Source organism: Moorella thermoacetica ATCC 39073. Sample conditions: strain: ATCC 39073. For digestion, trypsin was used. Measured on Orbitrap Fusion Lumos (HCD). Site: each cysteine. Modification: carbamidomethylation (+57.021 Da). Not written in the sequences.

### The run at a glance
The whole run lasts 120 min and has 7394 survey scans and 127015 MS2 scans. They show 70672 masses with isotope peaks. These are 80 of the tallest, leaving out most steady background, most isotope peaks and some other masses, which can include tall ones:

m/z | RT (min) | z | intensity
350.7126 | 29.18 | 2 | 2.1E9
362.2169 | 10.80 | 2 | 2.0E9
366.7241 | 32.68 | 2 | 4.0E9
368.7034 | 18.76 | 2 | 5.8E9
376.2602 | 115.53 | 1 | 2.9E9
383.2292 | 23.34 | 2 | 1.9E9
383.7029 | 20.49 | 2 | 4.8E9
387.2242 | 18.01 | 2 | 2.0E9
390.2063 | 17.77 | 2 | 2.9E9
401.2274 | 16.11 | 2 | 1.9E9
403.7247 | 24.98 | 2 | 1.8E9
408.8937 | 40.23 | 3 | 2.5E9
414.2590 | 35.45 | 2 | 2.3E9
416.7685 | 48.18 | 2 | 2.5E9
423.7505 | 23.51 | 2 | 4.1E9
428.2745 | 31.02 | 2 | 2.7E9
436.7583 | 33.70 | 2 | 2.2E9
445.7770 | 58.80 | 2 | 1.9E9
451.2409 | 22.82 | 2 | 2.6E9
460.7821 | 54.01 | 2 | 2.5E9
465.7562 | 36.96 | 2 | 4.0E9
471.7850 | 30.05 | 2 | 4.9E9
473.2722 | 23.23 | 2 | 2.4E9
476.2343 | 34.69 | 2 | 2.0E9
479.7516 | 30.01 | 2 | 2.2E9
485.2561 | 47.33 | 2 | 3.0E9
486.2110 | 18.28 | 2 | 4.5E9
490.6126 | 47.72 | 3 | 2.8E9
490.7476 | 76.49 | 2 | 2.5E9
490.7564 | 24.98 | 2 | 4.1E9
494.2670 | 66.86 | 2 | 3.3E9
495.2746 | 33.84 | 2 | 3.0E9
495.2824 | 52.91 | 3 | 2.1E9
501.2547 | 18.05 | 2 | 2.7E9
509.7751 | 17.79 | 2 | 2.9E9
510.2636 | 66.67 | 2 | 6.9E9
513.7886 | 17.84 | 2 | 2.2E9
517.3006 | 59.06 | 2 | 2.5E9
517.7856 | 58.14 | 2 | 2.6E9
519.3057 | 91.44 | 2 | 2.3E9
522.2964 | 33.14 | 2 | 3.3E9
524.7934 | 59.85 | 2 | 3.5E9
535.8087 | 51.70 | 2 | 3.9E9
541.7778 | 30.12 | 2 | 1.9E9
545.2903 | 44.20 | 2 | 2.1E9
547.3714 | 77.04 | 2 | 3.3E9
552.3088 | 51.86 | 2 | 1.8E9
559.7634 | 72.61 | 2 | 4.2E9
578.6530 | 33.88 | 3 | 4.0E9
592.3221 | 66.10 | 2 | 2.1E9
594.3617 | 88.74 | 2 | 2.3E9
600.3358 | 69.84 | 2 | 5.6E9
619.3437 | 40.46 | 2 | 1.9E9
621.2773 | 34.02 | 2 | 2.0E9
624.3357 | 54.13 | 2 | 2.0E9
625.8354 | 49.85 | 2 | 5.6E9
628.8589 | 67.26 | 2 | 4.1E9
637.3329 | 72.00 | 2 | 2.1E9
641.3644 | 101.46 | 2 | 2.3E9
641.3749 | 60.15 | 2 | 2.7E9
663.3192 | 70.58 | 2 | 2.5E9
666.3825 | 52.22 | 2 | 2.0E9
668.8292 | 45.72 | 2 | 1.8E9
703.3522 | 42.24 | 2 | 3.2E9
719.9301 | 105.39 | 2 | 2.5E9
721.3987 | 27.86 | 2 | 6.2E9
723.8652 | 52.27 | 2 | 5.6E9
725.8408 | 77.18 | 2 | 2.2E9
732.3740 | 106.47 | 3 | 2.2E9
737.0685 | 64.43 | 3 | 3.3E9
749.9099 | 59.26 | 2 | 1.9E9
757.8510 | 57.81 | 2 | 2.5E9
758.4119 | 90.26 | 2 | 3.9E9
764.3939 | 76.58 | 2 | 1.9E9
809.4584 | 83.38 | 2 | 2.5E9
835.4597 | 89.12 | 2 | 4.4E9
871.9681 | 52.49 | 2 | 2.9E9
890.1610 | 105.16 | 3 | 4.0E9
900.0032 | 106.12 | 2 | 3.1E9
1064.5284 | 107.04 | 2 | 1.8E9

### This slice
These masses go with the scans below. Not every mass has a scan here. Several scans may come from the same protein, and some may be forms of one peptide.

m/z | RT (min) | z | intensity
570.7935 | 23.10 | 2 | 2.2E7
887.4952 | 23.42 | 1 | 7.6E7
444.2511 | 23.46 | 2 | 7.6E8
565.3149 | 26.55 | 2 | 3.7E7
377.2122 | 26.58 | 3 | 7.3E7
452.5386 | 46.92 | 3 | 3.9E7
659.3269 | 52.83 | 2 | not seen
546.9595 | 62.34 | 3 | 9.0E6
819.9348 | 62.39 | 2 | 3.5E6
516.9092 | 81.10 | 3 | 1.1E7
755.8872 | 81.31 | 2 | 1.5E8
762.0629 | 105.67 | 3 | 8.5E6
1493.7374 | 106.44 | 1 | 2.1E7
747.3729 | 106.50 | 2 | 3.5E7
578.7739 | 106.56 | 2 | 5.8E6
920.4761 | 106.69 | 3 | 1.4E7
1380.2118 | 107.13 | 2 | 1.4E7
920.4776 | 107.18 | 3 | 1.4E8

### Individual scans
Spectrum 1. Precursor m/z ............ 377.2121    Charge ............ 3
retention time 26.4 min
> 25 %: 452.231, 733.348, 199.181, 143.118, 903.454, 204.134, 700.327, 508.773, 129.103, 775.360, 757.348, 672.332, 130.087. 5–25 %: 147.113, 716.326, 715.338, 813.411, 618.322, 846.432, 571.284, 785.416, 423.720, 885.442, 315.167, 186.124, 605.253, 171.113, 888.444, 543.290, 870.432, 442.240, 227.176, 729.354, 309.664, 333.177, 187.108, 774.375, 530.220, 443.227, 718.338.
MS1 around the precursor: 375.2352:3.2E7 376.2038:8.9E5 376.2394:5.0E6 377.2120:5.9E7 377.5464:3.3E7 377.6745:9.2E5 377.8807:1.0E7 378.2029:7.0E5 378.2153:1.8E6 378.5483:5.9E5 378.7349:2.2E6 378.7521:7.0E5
Candidate: ILGIDREEGK
Confidence in the match: almost certain
Source protein: 4-hydroxy-3-methylbut-2-enyl diphosphate reductase (ispH, Q2RIU7)
Labelled peaks: y8++ = 452.231; y6 = 733.348; a2 = 199.181; int. LG-CO = 143.118; y8 = 903.454; y2 = 204.134; y9++ = 508.773; y1-H2O = 129.103; y1-NH3 = 130.087; y1 = 147.113; y6-NH3 = 716.326; y6-H2O = 715.338; y5 = 618.322; y7 = 846.432; y7++ = 423.720; y8-H2O = 885.442; y3-H2O = 315.167; y2-H2O = 186.124; int. LG = 171.113; int. GIDR = 442.240; b2 = 227.176; y5++ = 309.664; y3 = 333.177; y2-NH3 = 187.108; int. DREE = 530.220; y8-H2O++ = 443.227

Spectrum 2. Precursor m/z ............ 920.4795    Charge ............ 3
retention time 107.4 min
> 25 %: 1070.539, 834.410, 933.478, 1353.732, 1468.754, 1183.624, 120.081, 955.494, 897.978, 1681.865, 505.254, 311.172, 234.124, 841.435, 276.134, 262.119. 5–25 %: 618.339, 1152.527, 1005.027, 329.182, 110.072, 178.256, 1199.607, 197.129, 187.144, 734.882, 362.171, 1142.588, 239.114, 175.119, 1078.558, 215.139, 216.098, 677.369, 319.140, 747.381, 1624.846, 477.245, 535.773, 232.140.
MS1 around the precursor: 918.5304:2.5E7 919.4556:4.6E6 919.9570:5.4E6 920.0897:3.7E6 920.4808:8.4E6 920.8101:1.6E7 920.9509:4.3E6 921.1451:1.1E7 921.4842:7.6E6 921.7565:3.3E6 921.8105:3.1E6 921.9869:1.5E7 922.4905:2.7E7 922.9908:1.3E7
Candidate: LTNFGAFVDLGGVDGLLHVSEISWGR
Confidence in the match: almost certain
Source protein: 4-hydroxy-3-methylbut-2-enyl diphosphate reductase (ispH, Q2RIU7)
Labelled peaks: y9 = 1070.539; y7 = 834.410; y8 = 933.478; y12 = 1353.732; y13 = 1468.754; y10 = 1183.624; immonium F = 120.081; y18++ = 955.494; y17++ = 897.978; y16 = 1681.865; y4 = 505.254; b3-H2O = 311.172; int. NF-CO = 234.124; y16++ = 841.435; int. FGA = 276.134; int. NF = 262.119; y5 = 618.339; y19++ = 1005.027; b3 = 329.182; immonium H = 110.072; b2-H2O = 197.129; a2 = 187.144; y13++ = 734.882; int. FVD = 362.171; y22++ = 1142.588; y1 = 175.119; b10 = 1078.558; b2 = 215.139; int. TN = 216.098; y12++ = 677.369; int. NFG = 319.140; y6 = 747.381; y15 = 1624.846; y9++ = 535.773; y2 = 232.140

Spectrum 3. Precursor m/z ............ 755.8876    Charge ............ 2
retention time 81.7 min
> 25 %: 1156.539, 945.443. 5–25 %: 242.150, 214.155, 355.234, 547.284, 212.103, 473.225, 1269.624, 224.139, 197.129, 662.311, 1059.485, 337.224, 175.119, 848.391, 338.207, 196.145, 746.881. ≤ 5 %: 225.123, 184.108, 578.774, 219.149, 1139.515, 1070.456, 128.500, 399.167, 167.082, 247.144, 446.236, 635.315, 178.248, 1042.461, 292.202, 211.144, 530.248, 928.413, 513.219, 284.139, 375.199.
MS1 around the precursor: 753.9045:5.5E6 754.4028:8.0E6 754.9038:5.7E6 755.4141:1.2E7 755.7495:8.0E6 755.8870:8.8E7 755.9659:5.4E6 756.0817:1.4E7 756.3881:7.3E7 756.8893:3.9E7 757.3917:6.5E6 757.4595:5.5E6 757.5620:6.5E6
Candidate: QLLPNPWDTAAER
Confidence in the match: almost certain
Source protein: 4-hydroxy-3-methylbut-2-enyl diphosphate reductase (ispH, Q2RIU7)
Labelled peaks: y10 = 1156.539; y8 = 945.443; b2 = 242.150; a2 = 214.155; b3 = 355.234; y5 = 547.284; int. PN = 212.103; y8++ = 473.225; y11 = 1269.624; b2-H2O = 224.139; y6 = 662.311; y9 = 1059.485; b3-H2O = 337.224; y1 = 175.119; y7 = 848.391; b3-NH3 = 338.207; precursor-H2O++ = 746.881; b2-NH3 = 225.123; int. PN-CO = 184.108; y10++ = 578.774; y10-NH3 = 1139.515; int. PWD = 399.167; y4 = 446.236; y11++ = 635.315; y9-NH3 = 1042.461; int. LP = 211.144; y9++ = 530.248; y8-NH3 = 928.413; int. PW = 284.139; y3 = 375.199

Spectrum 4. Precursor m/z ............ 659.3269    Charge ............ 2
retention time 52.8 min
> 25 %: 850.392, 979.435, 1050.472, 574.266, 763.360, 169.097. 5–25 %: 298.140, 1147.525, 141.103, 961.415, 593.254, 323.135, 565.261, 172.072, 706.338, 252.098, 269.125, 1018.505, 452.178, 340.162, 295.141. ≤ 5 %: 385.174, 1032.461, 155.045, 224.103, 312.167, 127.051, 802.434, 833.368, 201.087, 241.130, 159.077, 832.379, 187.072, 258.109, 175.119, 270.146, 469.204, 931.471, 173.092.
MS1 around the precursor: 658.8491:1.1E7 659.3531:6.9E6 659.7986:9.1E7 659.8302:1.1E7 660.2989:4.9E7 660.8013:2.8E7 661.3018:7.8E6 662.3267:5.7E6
Candidate: DALSEGQEIEVK
Confidence in the match: highly likely
Source protein: 4-hydroxy-3-methylbut-2-enyl diphosphate reductase (ispH, Q2RIU7)
Labelled peaks: y9 = 1018.505; y7 = 802.434; a2 = 159.077; b2 = 187.072; y8 = 931.471

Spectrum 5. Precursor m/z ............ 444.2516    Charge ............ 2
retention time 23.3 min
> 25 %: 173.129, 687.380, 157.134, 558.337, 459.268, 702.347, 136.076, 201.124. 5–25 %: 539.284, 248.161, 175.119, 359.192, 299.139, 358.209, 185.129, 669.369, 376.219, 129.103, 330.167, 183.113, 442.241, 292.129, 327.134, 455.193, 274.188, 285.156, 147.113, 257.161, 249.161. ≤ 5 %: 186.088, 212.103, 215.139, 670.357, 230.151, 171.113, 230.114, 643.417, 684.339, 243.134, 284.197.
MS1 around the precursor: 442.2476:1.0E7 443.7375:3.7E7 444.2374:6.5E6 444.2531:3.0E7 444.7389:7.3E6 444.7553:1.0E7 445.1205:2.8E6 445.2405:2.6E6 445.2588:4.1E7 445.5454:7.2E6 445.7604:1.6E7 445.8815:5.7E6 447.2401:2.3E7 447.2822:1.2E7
Candidate: SLEVGQVR
Confidence in the match: almost certain
Source protein: 4-hydroxy-3-methylbut-2-enyl diphosphate reductase (ispH, Q2RIU7)
Labelled peaks: a2 = 173.129; y6 = 687.380; y5 = 558.337; y4 = 459.268; b2 = 201.124; y1 = 175.119; y6-H2O = 669.369; b3 = 330.167; b2-H2O = 183.113; y4-NH3 = 442.241; y2 = 274.188; int. VGQ = 285.156; y2-NH3 = 257.161; int. GQ = 186.088; int. LE-CO = 215.139; y6-NH3 = 670.357; int. LE = 243.134

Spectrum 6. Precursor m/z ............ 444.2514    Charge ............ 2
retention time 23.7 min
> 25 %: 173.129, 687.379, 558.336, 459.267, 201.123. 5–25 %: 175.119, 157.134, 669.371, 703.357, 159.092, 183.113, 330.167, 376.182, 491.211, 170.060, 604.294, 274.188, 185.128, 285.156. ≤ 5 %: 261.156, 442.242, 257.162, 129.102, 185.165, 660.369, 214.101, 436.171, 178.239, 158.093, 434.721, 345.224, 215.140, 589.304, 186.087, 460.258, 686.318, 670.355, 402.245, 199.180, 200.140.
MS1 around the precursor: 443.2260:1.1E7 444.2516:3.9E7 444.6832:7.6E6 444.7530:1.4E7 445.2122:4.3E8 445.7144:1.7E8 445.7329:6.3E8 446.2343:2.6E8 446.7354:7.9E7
Same precursor as scan 5 and at about the same time. Shared peaks include scan 5's b2, b3, y1, y2, y4, y5 and y6.
Candidate: SLEVGQVR
Confidence in the match: almost certain
Source protein: 4-hydroxy-3-methylbut-2-enyl diphosphate reductase (ispH, Q2RIU7)
Labelled peaks: a2 = 173.129; y6 = 687.379; y5 = 558.336; y4 = 459.267; b2 = 201.123; y1 = 175.119; y6-H2O = 669.371; b2-H2O = 183.113; b3 = 330.167; y2 = 274.188; int. VGQ = 285.156; y4-NH3 = 442.242; y2-NH3 = 257.162; y1-NH3 = 158.093; int. GQ = 186.087; y6-NH3 = 670.355; y3 = 402.245

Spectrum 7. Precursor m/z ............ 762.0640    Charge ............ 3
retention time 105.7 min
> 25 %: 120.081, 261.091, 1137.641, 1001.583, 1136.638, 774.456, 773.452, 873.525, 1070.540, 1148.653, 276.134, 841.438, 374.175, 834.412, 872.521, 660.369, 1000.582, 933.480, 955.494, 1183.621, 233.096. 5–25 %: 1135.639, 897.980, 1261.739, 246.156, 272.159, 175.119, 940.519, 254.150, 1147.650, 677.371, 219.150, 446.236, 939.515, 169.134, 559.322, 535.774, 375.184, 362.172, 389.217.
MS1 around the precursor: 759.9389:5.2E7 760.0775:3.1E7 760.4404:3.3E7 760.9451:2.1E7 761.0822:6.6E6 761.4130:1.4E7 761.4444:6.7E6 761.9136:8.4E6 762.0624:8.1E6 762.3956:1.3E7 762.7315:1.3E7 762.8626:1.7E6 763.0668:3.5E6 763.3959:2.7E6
Compared with scan 2, the neutral mass is about 475.25 Da lighter. Shared peaks include scan 2's y8, y9, y9++, y10, y12++, y16++, y17++ and y18++.
Candidate: GAFVDLGGVDGLLHVSEISWGR
Confidence in the match: highly likely
Source protein: 4-hydroxy-3-methylbut-2-enyl diphosphate reductase (ispH, Q2RIU7)
Labelled peaks: immonium F = 120.081; y9 = 1070.540; b3 = 276.134; y16++ = 841.438; y7 = 834.412; y8 = 933.480; y18++ = 955.494; y10 = 1183.621; y17++ = 897.980; y1 = 175.119; y12++ = 677.371; y9++ = 535.774; int. FVD = 362.172

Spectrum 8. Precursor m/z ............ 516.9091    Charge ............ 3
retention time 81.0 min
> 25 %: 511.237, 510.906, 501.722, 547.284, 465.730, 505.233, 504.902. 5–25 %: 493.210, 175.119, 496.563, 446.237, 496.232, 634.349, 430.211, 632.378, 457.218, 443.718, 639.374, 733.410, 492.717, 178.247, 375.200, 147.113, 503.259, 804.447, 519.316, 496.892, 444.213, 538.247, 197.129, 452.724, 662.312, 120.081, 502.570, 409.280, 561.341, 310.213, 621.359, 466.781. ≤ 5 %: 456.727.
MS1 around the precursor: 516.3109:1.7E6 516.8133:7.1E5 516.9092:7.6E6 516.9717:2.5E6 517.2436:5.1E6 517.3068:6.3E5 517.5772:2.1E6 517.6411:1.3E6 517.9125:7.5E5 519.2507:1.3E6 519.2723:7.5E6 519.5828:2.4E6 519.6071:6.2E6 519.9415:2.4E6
Candidate: QLLPNPWDTAAER + a calcium ion in place of two protons (+37.947 Da) (site open)
Confidence in the match: about even
Source protein: 4-hydroxy-3-methylbut-2-enyl diphosphate reductase (ispH, Q2RIU7), if the peptide is right
Labelled peaks: precursor-NH3+++ = 511.237; precursor-H2O+++ = 510.906; y5 = 547.284; y1 = 175.119; y4 = 446.237; y3 = 375.200

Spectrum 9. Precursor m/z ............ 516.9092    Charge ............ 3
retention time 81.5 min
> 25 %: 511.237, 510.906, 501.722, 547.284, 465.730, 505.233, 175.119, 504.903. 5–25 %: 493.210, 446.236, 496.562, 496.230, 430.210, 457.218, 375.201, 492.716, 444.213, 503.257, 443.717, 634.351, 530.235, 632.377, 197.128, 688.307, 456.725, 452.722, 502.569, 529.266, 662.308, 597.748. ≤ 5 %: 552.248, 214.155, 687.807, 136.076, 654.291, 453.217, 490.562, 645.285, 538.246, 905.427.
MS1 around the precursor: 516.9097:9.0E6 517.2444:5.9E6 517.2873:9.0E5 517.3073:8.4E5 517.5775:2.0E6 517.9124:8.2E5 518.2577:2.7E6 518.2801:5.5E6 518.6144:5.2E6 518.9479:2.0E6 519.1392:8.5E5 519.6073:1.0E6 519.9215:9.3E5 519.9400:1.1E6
Against scan 3, the neutral mass is about 37.95 Da heavier. The peaks in common include scan 3's y1, y3, y4 and y5. Shifted by that mass, divided by the ion's charge: that scan's y10++ to 597.748, y11++ to 654.291.
Candidate: QLLPNPWDTAAER plus a calcium ion in place of two protons (+37.947 Da), site not determined
Confidence in the match: highly likely
Source protein: 4-hydroxy-3-methylbut-2-enyl diphosphate reductase (ispH, Q2RIU7)
Labelled peaks: precursor-NH3+++ = 511.237; precursor-H2O+++ = 510.906; y5 = 547.284; y1 = 175.119; y4 = 446.236; y3 = 375.201; y10++ = 597.748; a2 = 214.155; y11++ = 654.291; y11-H2O++ = 645.285

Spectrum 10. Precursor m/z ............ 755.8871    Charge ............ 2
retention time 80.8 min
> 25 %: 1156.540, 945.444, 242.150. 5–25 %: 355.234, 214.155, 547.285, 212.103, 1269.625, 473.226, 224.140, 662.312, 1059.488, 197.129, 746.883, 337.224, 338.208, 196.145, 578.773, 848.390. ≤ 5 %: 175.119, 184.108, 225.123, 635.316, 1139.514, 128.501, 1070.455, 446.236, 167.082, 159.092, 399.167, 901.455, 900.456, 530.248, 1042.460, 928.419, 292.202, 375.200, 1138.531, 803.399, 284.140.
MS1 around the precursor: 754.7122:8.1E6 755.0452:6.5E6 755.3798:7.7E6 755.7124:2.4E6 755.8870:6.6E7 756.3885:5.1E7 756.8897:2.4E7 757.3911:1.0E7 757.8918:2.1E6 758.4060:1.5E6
Same precursor as scan 3. The peaks in common include scan 3's y8, y8++, y9, y9++, y10, y10++, y11 and y11++.
Candidate: QLLPNPWDTAAER
Confidence in the match: almost certain
Source protein: 4-hydroxy-3-methylbut-2-enyl diphosphate reductase (ispH, Q2RIU7)
Labelled peaks: y10 = 1156.540; y8 = 945.444; b2 = 242.150; b3 = 355.234; a2 = 214.155; y5 = 547.285; int. PN = 212.103; y11 = 1269.625; y8++ = 473.226; b2-H2O = 224.140; y6 = 662.312; y9 = 1059.488; precursor-H2O++ = 746.883; b3-H2O = 337.224; b3-NH3 = 338.208; y10++ = 578.773; y7 = 848.390; y1 = 175.119; int. PN-CO = 184.108; b2-NH3 = 225.123; y11++ = 635.316; y10-NH3 = 1139.514; y4 = 446.236; immonium W = 159.092; int. PWD = 399.167; y9++ = 530.248; y9-NH3 = 1042.460; y8-NH3 = 928.419; y3 = 375.200; y10-H2O = 1138.531; int. PW = 284.140

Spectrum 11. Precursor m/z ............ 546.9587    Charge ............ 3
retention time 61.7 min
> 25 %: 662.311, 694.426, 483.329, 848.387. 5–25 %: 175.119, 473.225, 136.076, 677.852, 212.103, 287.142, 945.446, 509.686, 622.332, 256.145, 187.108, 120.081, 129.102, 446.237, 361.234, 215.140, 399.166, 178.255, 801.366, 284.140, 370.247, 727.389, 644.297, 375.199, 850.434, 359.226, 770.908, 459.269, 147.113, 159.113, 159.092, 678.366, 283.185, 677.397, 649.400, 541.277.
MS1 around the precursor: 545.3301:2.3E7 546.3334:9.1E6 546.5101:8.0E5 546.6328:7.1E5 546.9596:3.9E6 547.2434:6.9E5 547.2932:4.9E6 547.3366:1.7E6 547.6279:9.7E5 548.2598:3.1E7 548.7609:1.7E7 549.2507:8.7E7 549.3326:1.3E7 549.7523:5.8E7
Relative to scan 3, the neutral mass is about 128.09 Da heavier. The peaks in common include that scan's y1, y3, y4, y6, y7, y8 and y8++. Shifted by that mass: that scan's b2 to 370.247 (b3 here), b3 to 483.329 (b4 here).
Candidate: KQLLPNPWDTAAER
Confidence in the match: almost certain
Source protein: 4-hydroxy-3-methylbut-2-enyl diphosphate reductase (ispH, Q2RIU7)
Labelled peaks: y6 = 662.311; b6 = 694.426; b4 = 483.329; y7 = 848.387; y1 = 175.119; y8++ = 473.225; int. PN = 212.103; y8 = 945.446; int. PW-CO = 256.145; y4 = 446.237; int. PWD = 399.166; int. PW = 284.140; b3 = 370.247; y6-H2O = 644.297; y3 = 375.199; immonium W = 159.092; b6-NH3 = 677.397

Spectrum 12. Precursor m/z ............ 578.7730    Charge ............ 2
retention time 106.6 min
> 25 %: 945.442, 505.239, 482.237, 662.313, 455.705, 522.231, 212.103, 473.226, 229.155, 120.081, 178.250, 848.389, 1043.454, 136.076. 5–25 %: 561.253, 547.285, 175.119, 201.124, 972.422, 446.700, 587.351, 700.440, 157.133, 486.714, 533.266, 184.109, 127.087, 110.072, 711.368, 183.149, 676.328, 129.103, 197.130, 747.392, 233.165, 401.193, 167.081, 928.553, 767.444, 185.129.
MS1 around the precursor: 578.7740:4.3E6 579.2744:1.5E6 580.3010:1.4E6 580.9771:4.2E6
Against scan 10, the neutral mass is about 354.23 Da lighter. Recurring here: scan 10's y1, y5, y6, y7, y8 and y8++.
Candidate: PNPWDTAAER
Confidence in the match: almost certain
Source protein: 4-hydroxy-3-methylbut-2-enyl diphosphate reductase (ispH, Q2RIU7)
Labelled peaks: y8 = 945.442; y6 = 662.313; b2 = 212.103; y8++ = 473.226; y7 = 848.389; y5 = 547.285; y1 = 175.119; a2 = 184.109

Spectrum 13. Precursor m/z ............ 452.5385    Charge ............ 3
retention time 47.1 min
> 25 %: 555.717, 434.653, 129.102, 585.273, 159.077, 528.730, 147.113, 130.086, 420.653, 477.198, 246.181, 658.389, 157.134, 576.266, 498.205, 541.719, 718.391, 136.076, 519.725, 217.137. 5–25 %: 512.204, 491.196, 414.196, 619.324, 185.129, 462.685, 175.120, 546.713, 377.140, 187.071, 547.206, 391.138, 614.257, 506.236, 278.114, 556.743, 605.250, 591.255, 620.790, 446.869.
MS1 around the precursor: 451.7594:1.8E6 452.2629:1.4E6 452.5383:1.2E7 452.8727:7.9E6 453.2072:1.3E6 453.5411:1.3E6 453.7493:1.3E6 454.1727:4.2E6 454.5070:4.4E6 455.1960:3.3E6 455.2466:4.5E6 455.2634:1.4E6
Candidate: DALSEGQEIEVK + a calcium ion in place of two protons (+37.947 Da) (site open)
Confidence in the match: about even
Source protein: 4-hydroxy-3-methylbut-2-enyl diphosphate reductase (ispH, Q2RIU7), if the peptide is right
Labelled peaks: y1-H2O = 129.102; y10++ = 585.273; a2 = 159.077; y9++ = 528.730; y1 = 147.113; y1-NH3 = 130.086; y2 = 246.181; y10-H2O++ = 576.266; y9-H2O++ = 519.725; y11+++ = 414.196; b2 = 187.071; y11++ = 620.790

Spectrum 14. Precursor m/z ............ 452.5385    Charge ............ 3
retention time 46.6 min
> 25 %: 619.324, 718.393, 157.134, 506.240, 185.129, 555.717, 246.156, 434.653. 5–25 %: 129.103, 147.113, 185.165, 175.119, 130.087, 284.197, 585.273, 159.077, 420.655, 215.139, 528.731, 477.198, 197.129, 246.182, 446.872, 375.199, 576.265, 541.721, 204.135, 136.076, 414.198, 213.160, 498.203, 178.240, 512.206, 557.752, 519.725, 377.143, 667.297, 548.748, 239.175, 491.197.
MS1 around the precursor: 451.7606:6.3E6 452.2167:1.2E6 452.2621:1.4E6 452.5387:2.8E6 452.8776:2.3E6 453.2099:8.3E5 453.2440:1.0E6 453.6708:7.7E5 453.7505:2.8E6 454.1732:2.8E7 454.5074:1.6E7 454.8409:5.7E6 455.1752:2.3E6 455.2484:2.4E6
Candidate: DALSEGQEIEVK with a calcium ion in place of two protons (+37.947 Da); the site is not settled
Confidence in the match: about even
Source protein: 4-hydroxy-3-methylbut-2-enyl diphosphate reductase (ispH, Q2RIU7), if the peptide is right
Labelled peaks: y1-H2O = 129.103; y1 = 147.113; y1-NH3 = 130.087; y10++ = 585.273; a2 = 159.077; y9++ = 528.731; y2 = 246.182; y10-H2O++ = 576.265; y11+++ = 414.198; y9-H2O++ = 519.725

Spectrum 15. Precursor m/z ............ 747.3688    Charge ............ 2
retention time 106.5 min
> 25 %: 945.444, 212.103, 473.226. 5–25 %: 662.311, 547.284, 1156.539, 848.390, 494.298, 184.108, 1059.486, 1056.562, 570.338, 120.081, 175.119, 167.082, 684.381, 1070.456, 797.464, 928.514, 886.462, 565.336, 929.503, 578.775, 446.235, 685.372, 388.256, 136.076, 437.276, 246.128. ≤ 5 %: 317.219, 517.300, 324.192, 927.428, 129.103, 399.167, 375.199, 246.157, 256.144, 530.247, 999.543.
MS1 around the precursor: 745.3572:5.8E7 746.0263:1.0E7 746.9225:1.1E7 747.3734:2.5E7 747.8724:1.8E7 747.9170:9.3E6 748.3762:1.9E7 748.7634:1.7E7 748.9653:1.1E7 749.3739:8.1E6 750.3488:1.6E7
Compared with scan 10, this peptide measures about 17.04 Da lighter. Shared peaks include scan 10's y6, y7, y8, y8++, y9, y9++, y10 and y10++.
Candidate: [-17.0265]-QLLPNPWDTAAER
Confidence in the match: highly likely
Source protein: 4-hydroxy-3-methylbut-2-enyl diphosphate reductase (ispH, Q2RIU7)
Labelled peaks: y8 = 945.444; int. PN = 212.103; y8++ = 473.226; y6 = 662.311; y5 = 547.284; y10 = 1156.539; y7 = 848.390; int. PN-CO = 184.108; y9 = 1059.486; y1 = 175.119; y10++ = 578.775; y4 = 446.235; y8-H2O = 927.428; int. PWD = 399.167; y3 = 375.199; y9++ = 530.247

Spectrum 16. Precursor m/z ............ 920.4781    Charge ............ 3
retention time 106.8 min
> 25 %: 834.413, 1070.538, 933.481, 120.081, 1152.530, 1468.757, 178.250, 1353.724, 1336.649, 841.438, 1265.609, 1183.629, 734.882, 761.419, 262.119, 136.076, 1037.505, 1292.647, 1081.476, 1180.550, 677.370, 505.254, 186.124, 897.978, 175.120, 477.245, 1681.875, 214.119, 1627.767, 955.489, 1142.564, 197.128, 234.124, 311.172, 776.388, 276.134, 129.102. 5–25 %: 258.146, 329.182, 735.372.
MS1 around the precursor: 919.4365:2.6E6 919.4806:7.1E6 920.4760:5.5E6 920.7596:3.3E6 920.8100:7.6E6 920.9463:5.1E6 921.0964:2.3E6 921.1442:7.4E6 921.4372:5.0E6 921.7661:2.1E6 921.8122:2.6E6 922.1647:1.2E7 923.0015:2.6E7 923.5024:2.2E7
The same precursor as scan 2. Recurring here: that scan's y12, y12++, y13, y13++, y16, y16++, y17++ and y18++.
Candidate: LTNFGAFVDLGGVDGLLHVSEISWGR
Confidence in the match: highly likely
Source protein: 4-hydroxy-3-methylbut-2-enyl diphosphate reductase (ispH, Q2RIU7)
Labelled peaks: y7 = 834.413; y9 = 1070.538; y8 = 933.481; immonium F = 120.081; y13 = 1468.757; y12 = 1353.724; y16++ = 841.438; y10 = 1183.629; y13++ = 734.882; int. NF = 262.119; y12++ = 677.370; y4 = 505.254; y17++ = 897.978; y1 = 175.120; y16 = 1681.875; int. GGV = 214.119; y18++ = 955.489; b2-H2O = 197.128; int. NF-CO = 234.124; b3-H2O = 311.172; int. FGA = 276.134; b3 = 329.182

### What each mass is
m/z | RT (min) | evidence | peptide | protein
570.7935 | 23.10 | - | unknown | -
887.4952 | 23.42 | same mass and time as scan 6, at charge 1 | SLEVGQVR | ispH
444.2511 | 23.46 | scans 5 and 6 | SLEVGQVR | ispH
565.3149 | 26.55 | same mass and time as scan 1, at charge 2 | ILGIDREEGK | ispH
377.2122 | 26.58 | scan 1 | ILGIDREEGK | ispH
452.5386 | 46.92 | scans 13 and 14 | DALSEGQEIEVK plus a calcium ion in place of two protons (+37.947 Da), site not determined (only a guess) | ispH, if the peptide is right
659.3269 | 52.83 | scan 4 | DALSEGQEIEVK | ispH
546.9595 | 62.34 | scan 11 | KQLLPNPWDTAAER | ispH
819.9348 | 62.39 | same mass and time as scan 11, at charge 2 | KQLLPNPWDTAAER | ispH
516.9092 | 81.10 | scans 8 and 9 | QLLPNPWDTAAER + a calcium ion in place of two protons (+37.947 Da) (site open) | ispH
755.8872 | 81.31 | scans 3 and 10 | QLLPNPWDTAAER | ispH
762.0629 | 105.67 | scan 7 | GAFVDLGGVDGLLHVSEISWGR | ispH
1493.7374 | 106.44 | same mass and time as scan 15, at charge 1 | [-17.0265]-QLLPNPWDTAAER | ispH
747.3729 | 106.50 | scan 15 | [-17.0265]-QLLPNPWDTAAER | ispH
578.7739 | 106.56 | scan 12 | PNPWDTAAER | ispH
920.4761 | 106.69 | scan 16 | LTNFGAFVDLGGVDGLLHVSEISWGR | ispH
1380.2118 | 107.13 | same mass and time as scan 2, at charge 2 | LTNFGAFVDLGGVDGLLHVSEISWGR | ispH
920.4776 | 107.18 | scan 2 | LTNFGAFVDLGGVDGLLHVSEISWGR | ispH

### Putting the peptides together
- Scans 1, 2, 3, 4, 5, 6, 7, 9, 10, 11, 12, 15 and 16: 8 peptides of 4-hydroxy-3-methylbut-2-enyl diphosphate reductase (ispH, Q2RIU7). These scans cover residues 534-541, 548-573, 579-600 and 606-619 of its 736 residues. Scans 8, 13 and 14 may belong here too.